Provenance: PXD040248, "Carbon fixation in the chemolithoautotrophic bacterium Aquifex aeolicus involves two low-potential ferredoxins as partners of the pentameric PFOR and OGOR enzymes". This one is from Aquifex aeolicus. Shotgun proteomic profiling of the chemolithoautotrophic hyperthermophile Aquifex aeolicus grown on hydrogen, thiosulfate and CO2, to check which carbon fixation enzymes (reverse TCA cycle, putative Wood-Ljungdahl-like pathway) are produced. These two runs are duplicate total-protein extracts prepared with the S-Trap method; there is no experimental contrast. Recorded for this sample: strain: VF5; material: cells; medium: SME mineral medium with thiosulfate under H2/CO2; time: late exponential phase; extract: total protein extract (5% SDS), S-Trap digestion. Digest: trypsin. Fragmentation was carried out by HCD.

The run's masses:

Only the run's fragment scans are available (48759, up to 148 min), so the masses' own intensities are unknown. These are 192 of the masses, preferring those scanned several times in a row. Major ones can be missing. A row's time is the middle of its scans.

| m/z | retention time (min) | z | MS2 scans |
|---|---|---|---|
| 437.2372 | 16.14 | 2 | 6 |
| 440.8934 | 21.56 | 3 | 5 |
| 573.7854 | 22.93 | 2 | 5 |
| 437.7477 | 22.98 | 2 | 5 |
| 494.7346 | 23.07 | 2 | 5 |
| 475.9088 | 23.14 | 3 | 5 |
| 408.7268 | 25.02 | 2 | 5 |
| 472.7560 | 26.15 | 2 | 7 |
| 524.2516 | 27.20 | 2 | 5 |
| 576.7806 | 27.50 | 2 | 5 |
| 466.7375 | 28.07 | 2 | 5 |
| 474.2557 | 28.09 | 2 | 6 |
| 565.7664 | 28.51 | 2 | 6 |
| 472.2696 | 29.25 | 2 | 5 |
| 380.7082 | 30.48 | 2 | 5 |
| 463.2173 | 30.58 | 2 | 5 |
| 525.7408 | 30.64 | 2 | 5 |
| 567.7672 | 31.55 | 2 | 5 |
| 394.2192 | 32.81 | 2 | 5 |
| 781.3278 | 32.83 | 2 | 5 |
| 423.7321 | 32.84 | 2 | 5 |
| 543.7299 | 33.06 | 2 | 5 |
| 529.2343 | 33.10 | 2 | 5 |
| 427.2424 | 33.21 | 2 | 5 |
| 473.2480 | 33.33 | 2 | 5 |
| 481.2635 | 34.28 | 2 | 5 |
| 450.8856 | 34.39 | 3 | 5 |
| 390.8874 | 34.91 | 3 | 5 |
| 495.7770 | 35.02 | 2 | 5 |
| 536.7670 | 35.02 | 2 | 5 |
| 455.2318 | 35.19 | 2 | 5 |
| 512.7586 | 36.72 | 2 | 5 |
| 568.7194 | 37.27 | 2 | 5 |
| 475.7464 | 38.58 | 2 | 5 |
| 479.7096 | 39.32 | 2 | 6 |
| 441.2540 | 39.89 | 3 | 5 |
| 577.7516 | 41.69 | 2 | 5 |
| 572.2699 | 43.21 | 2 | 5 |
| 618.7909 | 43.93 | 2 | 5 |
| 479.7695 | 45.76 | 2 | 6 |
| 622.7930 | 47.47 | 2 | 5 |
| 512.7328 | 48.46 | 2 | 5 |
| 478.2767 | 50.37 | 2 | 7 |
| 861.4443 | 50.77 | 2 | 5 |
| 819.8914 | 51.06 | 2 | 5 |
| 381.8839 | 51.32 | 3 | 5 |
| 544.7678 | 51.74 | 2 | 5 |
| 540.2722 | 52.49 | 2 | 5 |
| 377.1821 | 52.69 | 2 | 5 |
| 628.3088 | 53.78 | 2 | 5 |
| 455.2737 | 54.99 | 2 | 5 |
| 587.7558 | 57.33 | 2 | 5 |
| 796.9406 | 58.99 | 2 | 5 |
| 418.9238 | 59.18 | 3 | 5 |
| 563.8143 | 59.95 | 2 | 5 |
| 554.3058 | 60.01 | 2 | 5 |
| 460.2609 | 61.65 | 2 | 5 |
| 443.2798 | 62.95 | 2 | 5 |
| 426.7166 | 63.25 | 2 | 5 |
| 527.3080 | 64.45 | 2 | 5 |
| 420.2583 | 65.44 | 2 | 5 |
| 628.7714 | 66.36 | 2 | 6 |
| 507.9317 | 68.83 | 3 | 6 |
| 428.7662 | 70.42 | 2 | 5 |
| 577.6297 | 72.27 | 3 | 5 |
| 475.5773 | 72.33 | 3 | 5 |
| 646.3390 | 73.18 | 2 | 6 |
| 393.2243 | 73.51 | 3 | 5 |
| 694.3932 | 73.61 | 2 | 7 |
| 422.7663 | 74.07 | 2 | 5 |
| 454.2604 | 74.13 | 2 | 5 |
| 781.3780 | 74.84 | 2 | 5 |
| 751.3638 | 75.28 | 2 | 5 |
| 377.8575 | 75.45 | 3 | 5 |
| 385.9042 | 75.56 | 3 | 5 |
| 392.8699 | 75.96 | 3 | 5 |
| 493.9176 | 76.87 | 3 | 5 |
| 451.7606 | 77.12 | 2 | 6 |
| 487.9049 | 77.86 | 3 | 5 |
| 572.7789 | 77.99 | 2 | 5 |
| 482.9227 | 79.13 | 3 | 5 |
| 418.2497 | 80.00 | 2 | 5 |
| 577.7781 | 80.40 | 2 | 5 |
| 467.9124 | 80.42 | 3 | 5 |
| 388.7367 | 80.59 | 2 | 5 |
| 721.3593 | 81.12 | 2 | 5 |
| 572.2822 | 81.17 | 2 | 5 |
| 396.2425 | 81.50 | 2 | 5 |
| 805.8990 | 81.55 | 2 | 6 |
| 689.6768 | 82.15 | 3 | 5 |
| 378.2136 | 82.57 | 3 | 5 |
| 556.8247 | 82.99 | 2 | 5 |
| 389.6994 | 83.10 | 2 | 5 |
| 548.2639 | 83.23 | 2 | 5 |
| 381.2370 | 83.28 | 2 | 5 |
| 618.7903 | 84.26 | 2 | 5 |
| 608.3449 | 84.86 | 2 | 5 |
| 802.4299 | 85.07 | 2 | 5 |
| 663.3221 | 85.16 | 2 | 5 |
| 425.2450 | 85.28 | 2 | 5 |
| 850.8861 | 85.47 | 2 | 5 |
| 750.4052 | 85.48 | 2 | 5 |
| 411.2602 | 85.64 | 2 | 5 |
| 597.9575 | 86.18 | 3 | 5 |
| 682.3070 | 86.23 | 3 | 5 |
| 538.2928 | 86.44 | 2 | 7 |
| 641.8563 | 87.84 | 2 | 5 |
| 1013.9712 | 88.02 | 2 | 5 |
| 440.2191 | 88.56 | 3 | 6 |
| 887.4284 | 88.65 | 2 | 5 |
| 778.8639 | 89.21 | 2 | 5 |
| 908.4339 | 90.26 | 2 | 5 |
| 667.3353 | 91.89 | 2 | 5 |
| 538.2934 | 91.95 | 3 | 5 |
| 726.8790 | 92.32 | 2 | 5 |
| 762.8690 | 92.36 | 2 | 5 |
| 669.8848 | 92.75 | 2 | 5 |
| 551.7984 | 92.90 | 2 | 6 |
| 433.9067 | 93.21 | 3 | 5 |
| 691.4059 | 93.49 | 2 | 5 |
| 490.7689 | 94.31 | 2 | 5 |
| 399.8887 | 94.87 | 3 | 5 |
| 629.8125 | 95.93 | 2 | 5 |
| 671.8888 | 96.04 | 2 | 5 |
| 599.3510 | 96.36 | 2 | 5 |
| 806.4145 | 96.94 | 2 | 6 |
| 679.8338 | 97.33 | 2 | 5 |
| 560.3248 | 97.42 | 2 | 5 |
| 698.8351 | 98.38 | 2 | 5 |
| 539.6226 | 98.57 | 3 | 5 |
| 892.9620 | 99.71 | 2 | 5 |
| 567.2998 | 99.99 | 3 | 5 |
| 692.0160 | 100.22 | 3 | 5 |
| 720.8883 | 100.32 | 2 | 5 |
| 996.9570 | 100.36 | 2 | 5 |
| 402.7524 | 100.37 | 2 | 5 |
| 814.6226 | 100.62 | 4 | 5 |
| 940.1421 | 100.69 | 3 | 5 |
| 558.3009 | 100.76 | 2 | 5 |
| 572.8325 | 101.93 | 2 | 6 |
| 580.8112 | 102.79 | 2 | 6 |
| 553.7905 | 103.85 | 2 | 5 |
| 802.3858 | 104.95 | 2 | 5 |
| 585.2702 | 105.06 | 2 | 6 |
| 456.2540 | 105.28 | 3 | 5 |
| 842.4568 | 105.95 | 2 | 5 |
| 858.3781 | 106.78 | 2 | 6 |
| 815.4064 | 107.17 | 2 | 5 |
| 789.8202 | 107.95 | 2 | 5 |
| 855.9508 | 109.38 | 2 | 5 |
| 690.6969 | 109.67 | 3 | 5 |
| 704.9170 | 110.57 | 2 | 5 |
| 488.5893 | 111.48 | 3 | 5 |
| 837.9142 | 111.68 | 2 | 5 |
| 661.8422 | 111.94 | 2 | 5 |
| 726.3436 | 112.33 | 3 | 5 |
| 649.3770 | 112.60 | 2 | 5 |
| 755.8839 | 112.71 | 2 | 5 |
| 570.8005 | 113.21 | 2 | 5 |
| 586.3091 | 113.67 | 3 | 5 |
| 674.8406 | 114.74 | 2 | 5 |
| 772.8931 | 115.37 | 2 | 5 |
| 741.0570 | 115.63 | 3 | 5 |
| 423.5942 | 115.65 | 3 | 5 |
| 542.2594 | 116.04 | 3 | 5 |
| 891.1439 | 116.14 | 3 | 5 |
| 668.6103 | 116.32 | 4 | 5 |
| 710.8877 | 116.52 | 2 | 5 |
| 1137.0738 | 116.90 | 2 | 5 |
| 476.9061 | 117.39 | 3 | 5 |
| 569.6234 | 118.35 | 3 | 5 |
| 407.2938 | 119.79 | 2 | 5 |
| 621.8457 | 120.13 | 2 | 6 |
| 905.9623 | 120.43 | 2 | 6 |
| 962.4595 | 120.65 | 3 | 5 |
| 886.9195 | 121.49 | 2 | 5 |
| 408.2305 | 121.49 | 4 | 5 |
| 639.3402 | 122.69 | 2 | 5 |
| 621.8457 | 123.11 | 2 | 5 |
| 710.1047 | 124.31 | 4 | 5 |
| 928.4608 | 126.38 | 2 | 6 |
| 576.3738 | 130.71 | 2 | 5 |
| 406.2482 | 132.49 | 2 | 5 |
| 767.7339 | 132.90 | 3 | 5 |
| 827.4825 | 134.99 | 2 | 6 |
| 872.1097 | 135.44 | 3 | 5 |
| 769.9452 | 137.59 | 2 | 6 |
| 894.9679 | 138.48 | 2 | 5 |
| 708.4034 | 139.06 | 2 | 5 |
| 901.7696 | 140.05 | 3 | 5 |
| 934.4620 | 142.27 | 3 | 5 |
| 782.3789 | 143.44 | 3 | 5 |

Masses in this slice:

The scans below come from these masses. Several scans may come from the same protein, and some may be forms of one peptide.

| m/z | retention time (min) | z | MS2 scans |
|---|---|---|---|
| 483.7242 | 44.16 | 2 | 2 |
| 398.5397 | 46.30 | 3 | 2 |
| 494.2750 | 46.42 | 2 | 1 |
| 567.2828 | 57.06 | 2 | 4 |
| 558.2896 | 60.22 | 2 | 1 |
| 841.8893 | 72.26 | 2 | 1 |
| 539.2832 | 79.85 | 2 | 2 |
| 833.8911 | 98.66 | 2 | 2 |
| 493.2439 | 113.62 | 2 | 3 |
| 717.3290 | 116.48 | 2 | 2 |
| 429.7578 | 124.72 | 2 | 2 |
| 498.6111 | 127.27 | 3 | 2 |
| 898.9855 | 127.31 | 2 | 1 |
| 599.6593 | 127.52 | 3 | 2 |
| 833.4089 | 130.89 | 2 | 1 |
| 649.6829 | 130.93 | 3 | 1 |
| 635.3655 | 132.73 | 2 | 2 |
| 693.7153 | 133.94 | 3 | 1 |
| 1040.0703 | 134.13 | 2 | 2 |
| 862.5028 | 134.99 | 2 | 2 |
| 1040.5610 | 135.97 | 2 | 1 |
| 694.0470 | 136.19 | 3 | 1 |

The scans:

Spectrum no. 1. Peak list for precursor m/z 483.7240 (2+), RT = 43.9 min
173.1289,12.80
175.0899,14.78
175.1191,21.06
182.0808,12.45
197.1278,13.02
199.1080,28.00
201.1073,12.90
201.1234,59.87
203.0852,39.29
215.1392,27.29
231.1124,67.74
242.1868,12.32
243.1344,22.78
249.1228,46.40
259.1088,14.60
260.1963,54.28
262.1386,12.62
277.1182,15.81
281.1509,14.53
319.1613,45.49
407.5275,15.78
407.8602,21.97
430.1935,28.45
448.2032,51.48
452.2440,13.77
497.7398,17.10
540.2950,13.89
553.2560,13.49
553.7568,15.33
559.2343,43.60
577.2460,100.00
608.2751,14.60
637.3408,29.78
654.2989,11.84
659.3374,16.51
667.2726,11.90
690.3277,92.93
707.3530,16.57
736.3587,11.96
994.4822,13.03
Ion assignments: 262.1386: y2 +DK, 319.1613: y3 +G, 448.2032: y4 +E, 577.2460: y5 +E, 690.3277: y6 +L, 277.1182: b2 +EF, 430.1935: y4-H2O, 559.2343: y5-H2O, 259.1088: b2-H2O, 249.1228: a2, 215.1392: internal LE-CO, 243.1344: internal LE
Call: EFLEEGDK
Match confidence: high, 99%
Could also be: n/a
Protein: Translation initiation factor IF-3 (infC, O67653)

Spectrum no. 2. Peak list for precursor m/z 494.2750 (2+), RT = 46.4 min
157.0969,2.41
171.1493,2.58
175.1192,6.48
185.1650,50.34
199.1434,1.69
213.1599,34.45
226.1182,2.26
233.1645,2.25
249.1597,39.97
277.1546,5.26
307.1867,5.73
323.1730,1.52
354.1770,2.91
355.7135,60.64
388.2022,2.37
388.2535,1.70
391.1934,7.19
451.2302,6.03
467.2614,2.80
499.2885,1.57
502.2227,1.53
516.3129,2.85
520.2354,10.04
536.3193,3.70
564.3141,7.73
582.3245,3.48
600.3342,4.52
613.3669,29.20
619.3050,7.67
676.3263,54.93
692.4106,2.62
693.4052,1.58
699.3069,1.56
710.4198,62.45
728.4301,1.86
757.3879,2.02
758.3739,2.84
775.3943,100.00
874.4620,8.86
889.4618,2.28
Ion assignments: 175.1192: y1 +R, 391.1934: y3 +SE, 520.2354: y4 +E, 619.3050: y5 +V, 676.3263: y6 +G, 775.3943: y7 +V, 388.2022: y7++, 874.4620: y8 +V, 213.1599: b2 +IV, 502.2227: y4-H2O, 757.3879: y7-H2O, 758.3739: y7-NH3, 185.1650: a2, 157.0969: internal VG, 171.1493: internal VV-CO, 199.1434: internal VV
Call: IVVGVESER
Match confidence: high, 99%
Could also be: n/a
Protein: UDP-glucose 6-dehydrogenase (nsd, O66443)
Probably co-isolated: YLPPQQIK [z=2] - 277.1546: b2, 388.2535: y3, 516.3129: y4, 613.3669: y5, 710.4198: y6

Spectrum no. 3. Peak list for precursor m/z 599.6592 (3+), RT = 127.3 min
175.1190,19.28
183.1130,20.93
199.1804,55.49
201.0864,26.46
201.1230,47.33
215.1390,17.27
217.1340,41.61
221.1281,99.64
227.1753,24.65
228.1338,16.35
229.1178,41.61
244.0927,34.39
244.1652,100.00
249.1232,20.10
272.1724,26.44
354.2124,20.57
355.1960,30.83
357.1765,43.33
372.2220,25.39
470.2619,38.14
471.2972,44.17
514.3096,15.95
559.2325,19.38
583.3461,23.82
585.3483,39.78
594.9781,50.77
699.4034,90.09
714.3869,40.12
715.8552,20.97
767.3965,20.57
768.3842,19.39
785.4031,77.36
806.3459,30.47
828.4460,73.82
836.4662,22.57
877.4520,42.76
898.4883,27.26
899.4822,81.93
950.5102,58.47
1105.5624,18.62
Ion assignments: 244.1652: y2 +PK, 372.2220: y3 +Q, 471.2972: y4 +V, 699.4034: y6 +VE, 828.4460: y7 +E, 899.4822: y8 +A, 227.1753: b2 +II, 470.2619: b4 +NE, 583.3461: b5 +L, 785.4031: b7 +SD, 898.4883: b8 +I, 354.2124: y3-H2O, 355.1960: y3-NH3, 767.3965: b7-H2O, 768.3842: b7-NH3, 199.1804: a2, 183.1130: internal LS-H2O, 201.0864: internal AE, 201.1230: internal LS, 228.1338: internal IN, 229.1178: internal DI, 244.0927: internal NE, 357.1765: internal INE
Call: IINELSDIAEVEVQPK
Match confidence: high, 99%
Could also be: n/a
Protein: Translation initiation factor IF-3 (infC, O67653)

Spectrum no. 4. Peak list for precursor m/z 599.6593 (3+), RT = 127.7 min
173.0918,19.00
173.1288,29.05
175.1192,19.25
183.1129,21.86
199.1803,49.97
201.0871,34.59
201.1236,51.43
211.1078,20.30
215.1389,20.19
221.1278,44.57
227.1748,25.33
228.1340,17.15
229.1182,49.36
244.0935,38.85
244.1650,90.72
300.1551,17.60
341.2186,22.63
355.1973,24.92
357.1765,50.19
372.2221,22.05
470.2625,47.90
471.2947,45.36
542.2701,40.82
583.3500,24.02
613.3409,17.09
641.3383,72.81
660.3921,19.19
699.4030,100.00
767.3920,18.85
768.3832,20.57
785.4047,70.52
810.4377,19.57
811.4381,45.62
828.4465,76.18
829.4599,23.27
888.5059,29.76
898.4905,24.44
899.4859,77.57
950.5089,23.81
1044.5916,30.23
The same precursor as scan 3 and at about the same time. Recurring here: that scan's b7, b8, y2, y3, y4, y6, y7 and y8.
Ion assignments: 244.1650: y2 +PK, 372.2221: y3 +Q, 471.2947: y4 +V, 699.4030: y6 +VE, 828.4465: y7 +E, 899.4859: y8 +A, 227.1748: b2 +II, 341.2186: b3 +N, 470.2625: b4 +E, 583.3500: b5 +L, 785.4047: b7 +SD, 898.4905: b8 +I, 355.1973: y3-NH3, 810.4377: y7-H2O, 767.3920: b7-H2O, 768.3832: b7-NH3, 199.1803: a2, 173.0918: internal AE-CO, 173.1288: internal LS-CO, 183.1129: internal LS-H2O, 201.0871: internal AE, 201.1236: internal LS, 228.1340: internal IN, 229.1182: internal DI, 244.0935: internal NE, 300.1551: internal DIA, 357.1765: internal INE
Call: IINELSDIAEVEVQPK
Match confidence: high, 99%
Could also be: n/a
Protein: Translation initiation factor IF-3 (infC, O67653)

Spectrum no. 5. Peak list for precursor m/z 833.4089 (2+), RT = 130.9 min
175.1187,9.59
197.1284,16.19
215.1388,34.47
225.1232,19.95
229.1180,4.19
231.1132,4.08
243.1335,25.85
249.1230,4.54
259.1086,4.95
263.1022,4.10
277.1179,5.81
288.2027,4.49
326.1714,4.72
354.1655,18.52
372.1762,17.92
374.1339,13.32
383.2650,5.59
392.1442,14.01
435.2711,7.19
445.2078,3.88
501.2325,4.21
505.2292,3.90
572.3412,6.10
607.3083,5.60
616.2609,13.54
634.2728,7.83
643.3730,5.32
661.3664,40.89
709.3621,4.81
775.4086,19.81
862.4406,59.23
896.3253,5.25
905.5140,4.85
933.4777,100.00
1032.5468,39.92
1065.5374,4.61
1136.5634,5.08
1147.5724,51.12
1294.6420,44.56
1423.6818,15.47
Ion assignments: 175.1187: y1 +R, 288.2027: y2 +L, 435.2711: y3 +F, 661.3664: y5 +PE, 775.4086: y6 +N, 862.4406: y7 +S, 933.4777: y8 +A, 1032.5468: y9 +V, 1147.5724: y10 +D, 1294.6420: y11 +F, 1423.6818: y12 +E, 243.1335: b2 +EL, 372.1762: b3 +E, 634.2728: b5 +FD, 225.1232: b2-H2O, 354.1655: b3-H2O, 501.2325: b4-H2O, 616.2609: b5-H2O, 215.1388: a2, 249.1230: internal EF-CO, 259.1086: internal EF-H2O, 263.1022: internal FD, 277.1179: internal EF, 374.1339: internal EFD-H2O, 392.1442: internal EFD, 505.2292: internal LEFD
Call: ELEFDVASNPEFLR
Match confidence: high, 99%
Could also be: n/a
Protein: UDP-glucose 6-dehydrogenase (nsd, O66443)

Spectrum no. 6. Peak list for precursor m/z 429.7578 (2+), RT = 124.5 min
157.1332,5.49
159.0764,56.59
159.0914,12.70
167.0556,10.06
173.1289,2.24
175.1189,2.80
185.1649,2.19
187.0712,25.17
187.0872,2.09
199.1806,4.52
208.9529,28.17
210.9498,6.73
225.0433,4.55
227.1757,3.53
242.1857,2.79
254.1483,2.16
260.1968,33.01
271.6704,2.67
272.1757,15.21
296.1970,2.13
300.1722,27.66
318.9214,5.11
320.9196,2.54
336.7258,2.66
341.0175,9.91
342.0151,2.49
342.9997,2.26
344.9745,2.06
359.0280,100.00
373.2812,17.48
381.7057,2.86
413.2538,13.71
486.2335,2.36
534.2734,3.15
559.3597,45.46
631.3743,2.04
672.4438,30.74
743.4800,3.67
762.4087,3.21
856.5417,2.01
Ion assignments: 260.1968: y2 +LK, 373.2812: y3 +I, 559.3597: y4 +W, 672.4438: y5 +L, 336.7258: y5++, 743.4800: y6 +A, 187.0712: b2 +DA, 486.2335: b4 +LW, 242.1857: y2-H2O, 271.6704: y4-NH3++, 159.0764: a2, 199.1806: internal IL-CO, 227.1757: internal IL, 272.1757: internal LW-CO, 300.1722: internal LW, 413.2538: internal LWI, 159.0914: imm W
Call: DALWILK
Match confidence: high, 99%
Could also be: n/a
Protein: UDP-glucose 6-dehydrogenase (nsd, O66443)

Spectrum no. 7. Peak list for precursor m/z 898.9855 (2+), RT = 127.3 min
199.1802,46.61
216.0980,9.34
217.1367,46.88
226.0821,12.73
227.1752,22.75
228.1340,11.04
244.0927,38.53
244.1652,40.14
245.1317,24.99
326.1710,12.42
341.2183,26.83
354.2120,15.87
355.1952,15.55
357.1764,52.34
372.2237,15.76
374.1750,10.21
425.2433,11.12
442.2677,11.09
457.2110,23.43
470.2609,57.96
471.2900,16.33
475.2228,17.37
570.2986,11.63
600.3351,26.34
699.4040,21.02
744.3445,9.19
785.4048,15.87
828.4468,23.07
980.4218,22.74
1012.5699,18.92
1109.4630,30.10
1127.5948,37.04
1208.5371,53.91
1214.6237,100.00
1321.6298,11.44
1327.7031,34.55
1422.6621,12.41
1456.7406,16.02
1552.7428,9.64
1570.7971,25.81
The same neutral mass as scan 4, in a different charge state and at about the same time. Recurring here: that scan's b3, b4, b7, y2, y3, y4, y6 and y7.
Ion assignments: 244.1652: y2 +PK, 372.2237: y3 +Q, 471.2900: y4 +V, 600.3351: y5 +E, 699.4040: y6 +V, 828.4468: y7 +E, 1012.5699: y9 +IA, 1127.5948: y10 +D, 1214.6237: y11 +S, 1327.7031: y12 +L, 1456.7406: y13 +E, 1570.7971: y14 +N, 227.1752: b2 +II, 341.2183: b3 +N, 470.2609: b4 +E, 785.4048: b7 +LSD, 354.2120: y3-H2O, 355.1952: y3-NH3, 199.1802: a2, 442.2677: a4, 216.0980: internal NE-CO, 226.0821: internal NE-H2O, 228.1340: internal IN, 244.0927: internal NE, 357.1764: internal INE
Call: IINELSDIAEVEVQPK
Match confidence: high, 99%
Could also be: n/a
Protein: Translation initiation factor IF-3 (infC, O67653)
Probably co-isolated: MIETIVETDDELMEK [z=2] - 245.1317: b2, 374.1750: b3, 475.2228: b4, 980.4218: y8, 1109.4630: y9, 1208.5371: y10, 1422.6621: y12

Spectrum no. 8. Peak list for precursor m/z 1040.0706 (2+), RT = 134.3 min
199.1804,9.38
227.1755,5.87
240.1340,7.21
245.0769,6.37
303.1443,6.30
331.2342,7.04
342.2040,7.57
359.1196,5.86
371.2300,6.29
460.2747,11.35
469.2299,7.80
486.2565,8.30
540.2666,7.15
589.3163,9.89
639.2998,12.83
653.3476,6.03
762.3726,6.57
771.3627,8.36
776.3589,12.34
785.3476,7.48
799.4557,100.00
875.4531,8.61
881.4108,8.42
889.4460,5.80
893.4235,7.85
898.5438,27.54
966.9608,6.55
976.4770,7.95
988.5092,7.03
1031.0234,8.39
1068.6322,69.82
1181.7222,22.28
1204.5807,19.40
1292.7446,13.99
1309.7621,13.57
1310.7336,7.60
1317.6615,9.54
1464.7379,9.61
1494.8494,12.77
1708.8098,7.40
Ion assignments: 331.2342: y3 +ALK, 460.2747: y4 +E, 589.3163: y5 +E, 799.4557: y7 +PI, 1068.6322: y10 +GIV, 1181.7222: y11 +I, 1309.7621: y12 +Q, 1494.8494: y14 +GQ, 227.1755: b2 +LI, 342.2040: b3 +D, 1292.7446: y12-NH3, 881.4108: b8-NH3, 199.1804: a2, 245.0769: internal DE, 359.1196: internal DEN, 469.2299: internal PIEE, 540.2666: internal PIEEA, 653.3476: internal PIEEAL
Call: LIDENGQQIGIVPIEEALK
Match confidence: high, 99%
Could also be: n/a
Protein: Translation initiation factor IF-3 (infC, O67653)

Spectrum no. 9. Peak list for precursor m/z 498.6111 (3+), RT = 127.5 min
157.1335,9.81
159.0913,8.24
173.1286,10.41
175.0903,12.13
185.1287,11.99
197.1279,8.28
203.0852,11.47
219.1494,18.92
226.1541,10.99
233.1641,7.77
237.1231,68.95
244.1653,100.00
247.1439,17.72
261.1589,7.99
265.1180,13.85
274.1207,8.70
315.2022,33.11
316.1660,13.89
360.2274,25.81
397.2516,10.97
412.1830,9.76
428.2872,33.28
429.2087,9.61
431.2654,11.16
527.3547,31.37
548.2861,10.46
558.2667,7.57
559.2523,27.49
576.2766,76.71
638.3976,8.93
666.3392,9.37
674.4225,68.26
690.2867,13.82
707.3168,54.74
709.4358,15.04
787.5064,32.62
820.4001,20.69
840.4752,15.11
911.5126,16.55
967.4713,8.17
Ion assignments: 244.1653: y2 +PK, 315.2022: y3 +A, 428.2872: y4 +L, 527.3547: y5 +V, 674.4225: y6 +F, 787.5064: y7 +I, 429.2087: b4, 576.2766: b5 +F, 707.3168: b6 +M, 820.4001: b7 +I, 967.4713: b8 +F, 226.1541: y2-H2O, 412.1830: b4-NH3, 558.2667: b5-H2O, 559.2523: b5-NH3, 690.2867: b6-NH3, 548.2861: a5, 157.1335: internal LA-CO, 185.1287: internal LA, 219.1494: internal FV-CO, 233.1641: internal IF-CO, 247.1439: internal FV, 261.1589: internal IF, 360.2274: internal IFV, 431.2654: internal FVLA
Call: KEGNFMIFVLAPK
Match confidence: high, 99%
Could also be: n/a
Protein: Translation initiation factor IF-3 (infC, O67653)
Probably co-isolated: TYLAMAMALQHLK [z=3] - 265.1180: b2, 638.3976: y5, 709.4358: y6, 840.4752: y7, 911.5126: y8

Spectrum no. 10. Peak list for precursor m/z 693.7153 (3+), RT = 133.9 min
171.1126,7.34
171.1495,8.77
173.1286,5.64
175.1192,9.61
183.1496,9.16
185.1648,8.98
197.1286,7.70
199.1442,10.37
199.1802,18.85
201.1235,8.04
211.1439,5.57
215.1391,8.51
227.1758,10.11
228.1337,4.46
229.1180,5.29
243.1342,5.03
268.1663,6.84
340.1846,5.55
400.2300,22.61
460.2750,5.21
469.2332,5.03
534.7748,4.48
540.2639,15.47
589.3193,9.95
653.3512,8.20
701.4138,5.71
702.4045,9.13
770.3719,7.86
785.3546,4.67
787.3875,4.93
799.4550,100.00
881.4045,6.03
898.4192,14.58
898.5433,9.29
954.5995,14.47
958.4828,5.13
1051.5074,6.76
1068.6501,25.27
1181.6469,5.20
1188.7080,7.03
Same neutral mass as scan 8, at another charge and at about the same time. The peaks in common include scan 8's b2, y4, y5, y7 and y10.
Ion assignments: 460.2750: y4, 589.3193: y5 +E, 702.4045: y6 +I, 799.4550: y7 +P, 400.2300: y7++, 1068.6501: y10 +GIV, 227.1758: b2 +LI, 770.3719: b7, 898.4192: b8 +Q, 881.4045: b8-NH3, 1051.5074: b10-NH3, 199.1802: a2, 171.1126: internal IG, 183.1496: internal PI-CO, 197.1286: internal VP, 201.1235: internal ID-CO, 211.1439: internal PI, 215.1391: internal IE-CO, 229.1180: internal ID, 243.1342: internal IE, 340.1846: internal PIE, 540.2639: internal PIEEA, 653.3512: internal PIEEAL
Call: LIDENGQQIGIVPIEEALK
Match confidence: fairly high, 90%
Could also be: n/a
Protein: Translation initiation factor IF-3 (infC, O67653)

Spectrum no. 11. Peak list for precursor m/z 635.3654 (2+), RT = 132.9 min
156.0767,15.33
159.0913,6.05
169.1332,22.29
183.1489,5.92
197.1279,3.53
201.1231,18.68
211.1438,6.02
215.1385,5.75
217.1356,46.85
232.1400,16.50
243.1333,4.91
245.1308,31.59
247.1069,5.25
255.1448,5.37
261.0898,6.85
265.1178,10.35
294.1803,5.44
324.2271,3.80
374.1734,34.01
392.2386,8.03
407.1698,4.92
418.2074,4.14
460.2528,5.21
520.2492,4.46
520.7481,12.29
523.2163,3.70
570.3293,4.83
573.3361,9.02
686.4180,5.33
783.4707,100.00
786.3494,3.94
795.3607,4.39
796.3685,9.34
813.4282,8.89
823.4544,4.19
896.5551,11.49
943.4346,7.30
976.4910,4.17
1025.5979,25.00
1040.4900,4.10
Ion assignments: 232.1400: y2 +GR, 460.2528: y4 +ID, 573.3361: y5 +I, 686.4180: y6 +I, 783.4707: y7 +P, 392.2386: y7++, 896.5551: y8 +L, 1025.5979: y9 +E, 245.1308: b2 +LM, 374.1734: b3 +E, 217.1356: a2, 183.1489: internal LP-CO, 211.1438: internal LP, 215.1385: internal EL-CO, 243.1333: internal EL, 261.0898: internal ME, 324.2271: internal LPI
Call: LMELPIIIDGR
Match confidence: high, 99%
Could also be: n/a
Protein: UDP-glucose 6-dehydrogenase (nsd, O66443)

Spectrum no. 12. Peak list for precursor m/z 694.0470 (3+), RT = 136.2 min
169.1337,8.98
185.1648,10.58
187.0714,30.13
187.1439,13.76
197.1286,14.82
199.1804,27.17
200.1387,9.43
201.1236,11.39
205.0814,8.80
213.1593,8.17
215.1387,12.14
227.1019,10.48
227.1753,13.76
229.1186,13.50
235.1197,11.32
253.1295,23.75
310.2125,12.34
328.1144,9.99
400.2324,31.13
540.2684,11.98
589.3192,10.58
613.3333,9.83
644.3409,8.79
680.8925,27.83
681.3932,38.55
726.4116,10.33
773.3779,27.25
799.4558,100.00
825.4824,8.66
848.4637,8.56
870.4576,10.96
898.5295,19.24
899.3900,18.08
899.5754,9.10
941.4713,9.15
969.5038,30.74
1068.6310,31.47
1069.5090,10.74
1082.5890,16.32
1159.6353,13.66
Compared with scan 8, the neutral mass is about 0.99 Da heavier. Shared peaks include that scan's b2, y5, y7 and y10.
Ion assignments: 589.3192: y5, 799.4558: y7 +PI, 400.2324: y7++, 898.5295: y8 +V, 1068.6310: y10 +GI, 227.1753: b2 +LI, 1069.5090: b10, 199.1804: a2, 310.2125: internal IVP, 540.2684: internal PIEEA
Call: LIDEN[Deamidated]GQQIGIVPIEEALK
Match confidence: medium, 70%
Could also be: LIDENGQQIGIVPIEEALK selected as M+1 (very low, 5%)
The extra dalton could be deamidation or an isotope peak.
Protein: Translation initiation factor IF-3 (infC, O67653), if the peptide is right

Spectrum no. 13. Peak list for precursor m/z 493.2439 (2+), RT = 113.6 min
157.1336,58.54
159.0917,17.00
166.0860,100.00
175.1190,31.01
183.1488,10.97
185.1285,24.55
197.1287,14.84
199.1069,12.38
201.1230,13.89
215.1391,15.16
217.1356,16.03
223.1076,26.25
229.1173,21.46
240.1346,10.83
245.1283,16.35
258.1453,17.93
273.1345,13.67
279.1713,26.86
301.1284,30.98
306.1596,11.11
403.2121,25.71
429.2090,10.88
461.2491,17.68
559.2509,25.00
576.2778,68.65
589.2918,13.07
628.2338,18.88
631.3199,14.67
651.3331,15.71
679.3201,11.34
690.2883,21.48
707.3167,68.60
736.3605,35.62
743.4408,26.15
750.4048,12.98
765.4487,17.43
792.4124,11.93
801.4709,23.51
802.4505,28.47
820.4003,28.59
Relative to scan 9, the neutral mass is about 508.34 Da lighter. The peaks in common include scan 9's b4, b5, b6 and b7. Moved by the same mass: scan 9's y6 to 166.0860 (y1 here), y7 to 279.1713 (y2 here).
Ion assignments: 166.0860: y1 +F, 279.1713: y2 +I, 258.1453: b2 +KE, 429.2090: b4 +GN, 576.2778: b5 +F, 707.3167: b6 +M, 820.4003: b7 +I, 240.1346: b2-H2O, 559.2509: b5-NH3, 690.2883: b6-NH3, 679.3201: a6, 792.4124: a7
Call: KEGNFMIF
Match confidence: high, 99%
Could also be: n/a
Protein: Translation initiation factor IF-3 (infC, O67653)

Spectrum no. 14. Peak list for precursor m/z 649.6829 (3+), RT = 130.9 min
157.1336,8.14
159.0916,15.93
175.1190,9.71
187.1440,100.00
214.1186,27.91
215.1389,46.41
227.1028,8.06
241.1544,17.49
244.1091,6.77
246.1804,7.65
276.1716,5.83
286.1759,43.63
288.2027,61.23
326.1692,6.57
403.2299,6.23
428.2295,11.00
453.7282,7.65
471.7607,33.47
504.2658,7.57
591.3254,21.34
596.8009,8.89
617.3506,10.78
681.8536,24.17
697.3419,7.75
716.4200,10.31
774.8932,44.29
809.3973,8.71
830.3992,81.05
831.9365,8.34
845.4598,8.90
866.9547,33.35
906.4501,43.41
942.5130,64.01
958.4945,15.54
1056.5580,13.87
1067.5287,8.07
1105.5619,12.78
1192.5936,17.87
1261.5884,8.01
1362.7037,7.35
Ion assignments: 175.1190: y1 +R, 288.2027: y2 +I, 403.2299: y3 +D, 830.3992: y7, 958.4945: y8 +K, 1105.5619: y9 +F, 1192.5936: y10 +S, 596.8009: y10++, 1362.7037: y12 +GL, 681.8536: y12++, 774.8932: y13++ +W, 866.9547: y15++ +AI, 215.1389: b2 +TI, 286.1759: b3 +A, 187.1440: a2, 244.1091: internal WG, 276.1716: internal FK, 428.2295: internal AIWG, 159.0916: imm W
Call: TIAIWGLSFKPNTDDIR
Match confidence: high, 99%
Could also be: n/a
Protein: UDP-glucose 6-dehydrogenase (nsd, O66443)

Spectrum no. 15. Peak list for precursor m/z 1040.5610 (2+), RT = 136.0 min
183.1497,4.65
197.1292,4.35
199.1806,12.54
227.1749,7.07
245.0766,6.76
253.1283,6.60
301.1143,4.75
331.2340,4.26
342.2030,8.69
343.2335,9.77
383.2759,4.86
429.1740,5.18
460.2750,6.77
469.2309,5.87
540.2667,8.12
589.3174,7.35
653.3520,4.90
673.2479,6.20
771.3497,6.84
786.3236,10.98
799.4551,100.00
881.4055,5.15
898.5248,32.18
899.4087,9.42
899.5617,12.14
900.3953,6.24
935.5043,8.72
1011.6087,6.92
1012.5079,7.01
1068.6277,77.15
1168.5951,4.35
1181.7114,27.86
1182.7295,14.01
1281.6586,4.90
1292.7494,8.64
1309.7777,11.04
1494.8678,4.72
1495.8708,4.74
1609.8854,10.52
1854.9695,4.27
Against scan 8, the neutral mass is about 0.98 Da heavier. Shared peaks include that scan's y3, y4, y5, y7, y10, y11, y12 and y14.
Ion assignments: 331.2340: y3 +ALK, 460.2750: y4 +E, 589.3174: y5 +E, 799.4551: y7 +PI, 898.5248: y8 +V, 1011.6087: y9 +I, 1068.6277: y10 +G, 1181.7114: y11 +I, 1309.7777: y12 +Q, 1494.8678: y14 +GQ, 1609.8854: y15 +N[Deamidated], 227.1749: b2 +LI, 342.2030: b3 +D, 771.3497: b7, 899.4087: b8 +Q, 1281.6586: b12, 1292.7494: y12-NH3, 881.4055: b8-H2O, 199.1806: a2, 197.1292: internal VP, 245.0766: internal DE, 301.1143: internal N[Deamidated]GQ, 429.1740: internal N[Deamidated]GQQ, 469.2309: internal PIEE, 540.2667: internal PIEEA, 653.3520: internal PIEEAL, 1495.8708: y14 iso1
Call: LIDEN[Deamidated]GQQIGIVPIEEALK
Match confidence: high, 98%
Could also be: n/a
Protein: Translation initiation factor IF-3 (infC, O67653)

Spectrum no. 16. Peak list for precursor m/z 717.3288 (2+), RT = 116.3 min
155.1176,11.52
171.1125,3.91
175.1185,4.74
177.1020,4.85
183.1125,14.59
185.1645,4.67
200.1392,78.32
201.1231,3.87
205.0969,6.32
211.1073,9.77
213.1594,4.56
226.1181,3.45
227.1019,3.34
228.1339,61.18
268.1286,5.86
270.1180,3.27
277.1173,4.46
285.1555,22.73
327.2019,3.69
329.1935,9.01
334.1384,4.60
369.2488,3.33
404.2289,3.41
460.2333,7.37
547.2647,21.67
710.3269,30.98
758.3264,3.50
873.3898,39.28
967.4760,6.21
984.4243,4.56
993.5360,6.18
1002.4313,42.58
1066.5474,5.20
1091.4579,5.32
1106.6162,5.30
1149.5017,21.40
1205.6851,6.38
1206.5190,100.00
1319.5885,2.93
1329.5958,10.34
Ion assignments: 329.1935: y3 +GRP, 460.2333: y4 +M, 547.2647: y5 +S, 710.3269: y6 +Y, 873.3898: y7 +Y, 1002.4313: y8 +E, 1149.5017: y9 +F, 1206.5190: y10 +G, 228.1339: b2 +NL, 285.1555: b3 +G, 984.4243: y8-H2O, 211.1073: b2-NH3, 268.1286: b3-NH3, 200.1392: a2, 171.1125: internal LG, 177.1020: internal GF-CO, 205.0969: internal GF, 277.1173: internal FE, 334.1384: internal GFE
Call: NLGFEYYSMGRP
Match confidence: high, 99%
Could also be: n/a
Protein: UDP-glucose 6-dehydrogenase (nsd, O66443)

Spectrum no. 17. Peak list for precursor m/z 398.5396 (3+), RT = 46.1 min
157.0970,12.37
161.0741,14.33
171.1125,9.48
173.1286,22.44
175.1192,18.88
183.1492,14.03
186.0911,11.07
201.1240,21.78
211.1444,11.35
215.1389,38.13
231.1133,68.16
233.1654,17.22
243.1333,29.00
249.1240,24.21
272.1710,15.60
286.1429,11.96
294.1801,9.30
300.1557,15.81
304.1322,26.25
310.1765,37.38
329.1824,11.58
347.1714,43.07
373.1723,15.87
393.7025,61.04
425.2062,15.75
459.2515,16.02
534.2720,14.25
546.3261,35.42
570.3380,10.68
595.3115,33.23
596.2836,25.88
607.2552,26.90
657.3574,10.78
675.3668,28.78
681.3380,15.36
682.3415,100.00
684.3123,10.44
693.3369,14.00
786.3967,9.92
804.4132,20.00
Relative to scan 1, this peptide measures about 227.16 Da heavier. Moved by the same mass: scan 1's y3 to 546.3261 (y5 here), y4 to 675.3668 (y6 here), y5 to 804.4132 (y7 here).
Ion assignments: 546.3261: y5, 675.3668: y6 +E, 804.4132: y7 +E, 459.2515: y8++ +L, 657.3574: y6-H2O, 329.1824: y6-H2O++, 786.3967: y7-H2O, 393.7025: y7-H2O++, 249.1240: a2
Call: EFLEEGDKVK
Match confidence: fairly high, 90%
Could also be: n/a
Protein: Translation initiation factor IF-3 (infC, O67653)

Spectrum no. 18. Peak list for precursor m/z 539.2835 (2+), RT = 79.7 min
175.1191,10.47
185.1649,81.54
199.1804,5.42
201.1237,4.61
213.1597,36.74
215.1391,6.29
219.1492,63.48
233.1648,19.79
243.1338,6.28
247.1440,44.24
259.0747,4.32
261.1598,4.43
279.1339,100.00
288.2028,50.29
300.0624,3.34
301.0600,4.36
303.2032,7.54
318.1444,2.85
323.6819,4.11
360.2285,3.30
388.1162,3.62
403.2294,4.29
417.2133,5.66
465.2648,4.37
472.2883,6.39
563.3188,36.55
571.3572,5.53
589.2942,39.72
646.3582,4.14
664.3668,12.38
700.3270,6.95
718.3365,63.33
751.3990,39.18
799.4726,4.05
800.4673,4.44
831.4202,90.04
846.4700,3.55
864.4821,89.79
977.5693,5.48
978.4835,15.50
Ion assignments: 175.1191: y1 +R, 288.2028: y2 +L, 403.2294: y3 +D, 589.2942: y5 +GE, 718.3365: y6 +E, 831.4202: y7 +I, 978.4835: y8 +F, 247.1440: b2 +VF, 360.2285: b3 +I, 700.3270: y6-H2O, 219.1492: a2, 215.1391: internal IE-CO, 233.1648: internal FI-CO, 243.1338: internal IE, 261.1598: internal FI
Call: VFIEGEDLR
Match confidence: high, 99%
Could also be: n/a
Protein: UDP-glucose 6-dehydrogenase (nsd, O66443)
Probably co-isolated: VILSTPYGVK [z=2] - 213.1597: b2, 303.2032: y3, 563.3188: y5, 664.3668: y6, 751.3990: y7, 864.4821: y8, 977.5693: y9

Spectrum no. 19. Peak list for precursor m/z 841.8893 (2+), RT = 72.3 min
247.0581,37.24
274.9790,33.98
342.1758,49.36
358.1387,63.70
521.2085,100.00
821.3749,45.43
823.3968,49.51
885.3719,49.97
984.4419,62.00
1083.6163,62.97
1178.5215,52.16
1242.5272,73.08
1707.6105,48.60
Ion assignments: 885.3719: y8, 984.4419: y9 +V, 1242.5272: y11 +EE, 342.1758: b4, 821.3749: y8-CH4SO
Call: VGANVEEVAQGM[Oxidation]GYDK
Match confidence: fairly high, 90%
Could also be: n/a
Protein: UDP-glucose 6-dehydrogenase (nsd, O66443)

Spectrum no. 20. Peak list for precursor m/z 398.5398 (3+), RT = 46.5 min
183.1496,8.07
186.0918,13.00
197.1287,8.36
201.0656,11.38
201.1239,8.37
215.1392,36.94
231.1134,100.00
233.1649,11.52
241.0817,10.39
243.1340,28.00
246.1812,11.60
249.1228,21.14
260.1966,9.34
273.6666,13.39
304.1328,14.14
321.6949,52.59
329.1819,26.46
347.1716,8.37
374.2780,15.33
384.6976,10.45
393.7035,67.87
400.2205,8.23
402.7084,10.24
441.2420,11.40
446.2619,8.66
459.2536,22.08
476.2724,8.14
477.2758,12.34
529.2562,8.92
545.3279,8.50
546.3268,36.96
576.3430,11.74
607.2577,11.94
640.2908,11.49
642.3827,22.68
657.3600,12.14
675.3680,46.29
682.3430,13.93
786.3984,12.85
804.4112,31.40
Same precursor as scan 17 and at about the same time. The peaks in common include scan 17's y5, y6, y7 and y8++.
Ion assignments: 246.1812: y2 +VK, 374.2780: y3 +K, 546.3268: y5 +GD, 273.6666: y5++, 675.3680: y6 +E, 804.4112: y7 +E, 402.7084: y7++, 459.2536: y8++ +L, 657.3600: y6-H2O, 329.1819: y6-H2O++, 786.3984: y7-H2O, 393.7035: y7-H2O++, 249.1228: a2, 215.1392: internal LE-CO, 243.1340: internal LE, 400.2205: internal GDKV
Call: EFLEEGDKVK
Match confidence: high, 99%
Could also be: n/a
Protein: Translation initiation factor IF-3 (infC, O67653)

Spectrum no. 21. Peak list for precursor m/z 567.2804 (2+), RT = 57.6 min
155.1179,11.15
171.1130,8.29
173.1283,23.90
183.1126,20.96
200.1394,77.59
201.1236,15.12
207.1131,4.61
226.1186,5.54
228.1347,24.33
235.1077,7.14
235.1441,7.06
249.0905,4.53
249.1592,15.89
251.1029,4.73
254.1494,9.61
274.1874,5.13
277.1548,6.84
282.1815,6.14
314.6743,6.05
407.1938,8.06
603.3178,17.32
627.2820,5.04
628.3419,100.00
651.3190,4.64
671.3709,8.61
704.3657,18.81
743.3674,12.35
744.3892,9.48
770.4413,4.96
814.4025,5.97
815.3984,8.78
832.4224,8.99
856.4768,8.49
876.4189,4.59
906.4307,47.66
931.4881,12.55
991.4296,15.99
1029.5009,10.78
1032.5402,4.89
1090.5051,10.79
Ion assignments: 274.1874: y2 +VR, 628.3419: y5 +PQE, 314.6743: y5++, 743.3674: y6 +D, 906.4307: y7 +Y, 228.1347: b2 +NI, 200.1394: a2, 226.1186: internal PQ, 249.1592: internal IY-CO, 277.1548: internal IY
Call: NIYDPQEVR
Match confidence: high, 98%
Could also be: n/a
Protein: UDP-glucose 6-dehydrogenase (nsd, O66443)
Probably co-isolated: VTVQTPVMEK [z=2] - 201.1236: b2, 407.1938: y3, 603.3178: y5, 704.3657: y6, 832.4224: y7, 931.4881: y8, 1032.5402: y9

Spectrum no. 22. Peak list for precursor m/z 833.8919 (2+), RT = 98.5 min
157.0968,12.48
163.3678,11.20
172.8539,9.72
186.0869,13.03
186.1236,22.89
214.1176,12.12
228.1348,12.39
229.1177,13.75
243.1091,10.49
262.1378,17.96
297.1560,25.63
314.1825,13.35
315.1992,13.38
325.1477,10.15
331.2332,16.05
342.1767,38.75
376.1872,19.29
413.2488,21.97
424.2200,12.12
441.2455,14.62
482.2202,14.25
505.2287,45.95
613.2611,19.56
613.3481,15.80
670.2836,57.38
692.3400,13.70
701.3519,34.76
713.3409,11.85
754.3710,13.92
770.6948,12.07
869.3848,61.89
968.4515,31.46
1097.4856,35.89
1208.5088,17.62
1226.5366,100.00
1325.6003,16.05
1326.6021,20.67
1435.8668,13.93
Relative to scan 19, the neutral mass is about 15.99 Da lighter. Recurring here: that scan's b4. Moved by the same mass: that scan's y8 to 869.3848, y9 to 968.4515, y11 to 1226.5366.
Ion assignments: 262.1378: y2 +DK, 482.2202: y4 +GY, 613.2611: y5 +M, 670.2836: y6 +G, 869.3848: y8 +AQ, 968.4515: y9 +V, 1097.4856: y10 +E, 1226.5366: y11 +E, 1325.6003: y12 +V, 157.0968: b2 +VG, 228.1348: b3 +A, 342.1767: b4 +N, 441.2455: b5 +V, 1208.5088: y11-H2O, 325.1477: b4-NH3, 424.2200: b5-NH3, 314.1825: a4, 413.2488: a5, 186.0869: internal AN, 186.1236: internal NV-CO, 214.1176: internal NV, 229.1177: internal VE, 243.1091: internal GAN, 1326.6021: y12 iso1
Call: VGANVEEVAQGMGYDK
Match confidence: high, 99%
Could also be: n/a
Protein: UDP-glucose 6-dehydrogenase (nsd, O66443)

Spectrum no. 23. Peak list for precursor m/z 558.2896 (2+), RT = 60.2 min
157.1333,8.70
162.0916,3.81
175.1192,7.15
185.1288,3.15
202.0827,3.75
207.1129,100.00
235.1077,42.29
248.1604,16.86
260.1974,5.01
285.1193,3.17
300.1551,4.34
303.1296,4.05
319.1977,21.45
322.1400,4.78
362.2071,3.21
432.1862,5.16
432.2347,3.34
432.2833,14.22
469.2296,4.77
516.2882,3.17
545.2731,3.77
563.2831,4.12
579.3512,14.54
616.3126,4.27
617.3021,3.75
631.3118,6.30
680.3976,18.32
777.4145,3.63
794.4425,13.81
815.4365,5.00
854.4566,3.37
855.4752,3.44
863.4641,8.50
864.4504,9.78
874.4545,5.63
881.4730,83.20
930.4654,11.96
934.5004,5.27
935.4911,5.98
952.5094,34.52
Ion assignments: 248.1604: y2 +TK, 319.1977: y3 +A, 432.2833: y4 +L, 579.3512: y5 +F, 680.3976: y6 +T, 794.4425: y7 +N, 881.4730: y8 +S, 952.5094: y9 +A, 235.1077: b2 +YA, 322.1400: b3 +S, 777.4145: y7-NH3, 863.4641: y8-H2O, 864.4504: y8-NH3, 432.2347: y8-H2O++, 934.5004: y9-H2O, 935.4911: y9-NH3, 207.1129: a2, 202.0827: internal SN, 285.1193: internal SNT-H2O, 303.1296: internal SNT, 362.2071: internal TFL
Call: YASNTFLATK
Match confidence: high, 99%
Could also be: n/a
Protein: UDP-glucose 6-dehydrogenase (nsd, O66443)
Probably co-isolated: AIDALDQAAAR [z=2] - 175.1192: y1, 185.1288: b2, 300.1551: b3, 516.2882: y5, 631.3118: y6, 815.4365: y8, 930.4654: y9

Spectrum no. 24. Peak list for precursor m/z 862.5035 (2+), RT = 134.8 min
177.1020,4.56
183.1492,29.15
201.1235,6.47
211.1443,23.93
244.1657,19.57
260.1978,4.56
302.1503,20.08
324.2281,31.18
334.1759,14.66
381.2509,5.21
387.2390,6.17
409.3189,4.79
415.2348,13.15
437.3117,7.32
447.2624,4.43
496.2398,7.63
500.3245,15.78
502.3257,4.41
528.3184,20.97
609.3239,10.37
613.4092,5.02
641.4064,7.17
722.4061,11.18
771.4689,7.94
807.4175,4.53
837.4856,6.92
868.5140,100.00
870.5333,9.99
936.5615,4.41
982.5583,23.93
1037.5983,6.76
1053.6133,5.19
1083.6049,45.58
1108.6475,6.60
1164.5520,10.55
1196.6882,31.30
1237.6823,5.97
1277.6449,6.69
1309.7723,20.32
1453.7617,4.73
Ion assignments: 260.1978: y2 +IK, 502.3257: y4 +EI, 771.4689: y7 +PTA, 868.5140: y8 +P, 982.5583: y9 +N, 1083.6049: y10 +T, 1196.6882: y11 +I, 1309.7723: y12 +L, 302.1503: b3 +GFP, 415.2348: b4 +I, 528.3184: b5 +L, 641.4064: b6 +I, 177.1020: a2, 387.2390: a4, 500.3245: a5, 613.4092: a6, 183.1492: internal PI-CO, 211.1443: internal PI, 324.2281: internal PIL, 437.3117: internal PILI, 496.2398: internal PPTAE, 609.3239: internal PPTAEI
Call: GFPILITNPPTAEIIK
Match confidence: high, 99%
Could also be: n/a
Protein: UDP-glucose 6-dehydrogenase (nsd, O66443)
Probably co-isolated: TGLSEEATVYAVFIPK [z=2] - 244.1657: y2, 837.4856: y7, 936.5615: y8, 1037.5983: y9, 1108.6475: y10, 1237.6823: y11, 1453.7617: y13

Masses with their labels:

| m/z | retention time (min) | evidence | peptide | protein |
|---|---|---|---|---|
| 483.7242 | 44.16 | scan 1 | EFLEEGDK | infC |
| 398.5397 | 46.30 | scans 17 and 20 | EFLEEGDKVK | infC |
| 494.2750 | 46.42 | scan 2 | IVVGVESER | nsd |
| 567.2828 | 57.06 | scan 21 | NIYDPQEVR | nsd |
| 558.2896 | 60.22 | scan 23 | YASNTFLATK | nsd |
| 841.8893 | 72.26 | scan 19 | VGANVEEVAQGM[Oxidation]GYDK | nsd |
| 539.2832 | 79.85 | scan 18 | VFIEGEDLR | nsd |
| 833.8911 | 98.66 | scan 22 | VGANVEEVAQGMGYDK | nsd |
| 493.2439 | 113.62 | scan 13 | KEGNFMIF | infC |
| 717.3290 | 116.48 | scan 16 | NLGFEYYSMGRP | nsd |
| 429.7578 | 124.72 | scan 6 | DALWILK | nsd |
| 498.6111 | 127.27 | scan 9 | KEGNFMIFVLAPK | infC |
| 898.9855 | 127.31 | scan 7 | IINELSDIAEVEVQPK | infC |
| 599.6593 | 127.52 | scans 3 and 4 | IINELSDIAEVEVQPK | infC |
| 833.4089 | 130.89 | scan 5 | ELEFDVASNPEFLR | nsd |
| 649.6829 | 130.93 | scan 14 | TIAIWGLSFKPNTDDIR | nsd |
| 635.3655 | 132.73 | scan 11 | LMELPIIIDGR | nsd |
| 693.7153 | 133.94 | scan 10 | LIDENGQQIGIVPIEEALK | infC |
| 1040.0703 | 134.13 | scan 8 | LIDENGQQIGIVPIEEALK | infC |
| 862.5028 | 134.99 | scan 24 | GFPILITNPPTAEIIK | nsd |
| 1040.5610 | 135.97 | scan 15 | LIDEN[Deamidated]GQQIGIVPIEEALK | infC |
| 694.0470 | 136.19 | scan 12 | LIDEN[Deamidated]GQQIGIVPIEEALK (uncertain) | infC, if the peptide is right |

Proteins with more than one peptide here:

- Scans 1, 3, 4, 7, 8, 9, 10, 13, 15, 17 and 20: 6 peptides of Translation initiation factor IF-3 (infC, O67653). These scans cover residues 20-38, 112-121 and 144-172 of its 175 residues. Scan 12 may belong here too.
- Scans 2, 5, 6, 11, 14, 16, 18, 19, 21, 22, 23 and 24: 11 peptides of UDP-glucose 6-dehydrogenase (nsd, O66443). These scans cover residues 142-155, 169-177, 193-218, 232-247, 306-312, 315-331, 363-371 and 406-437 of its 437 residues.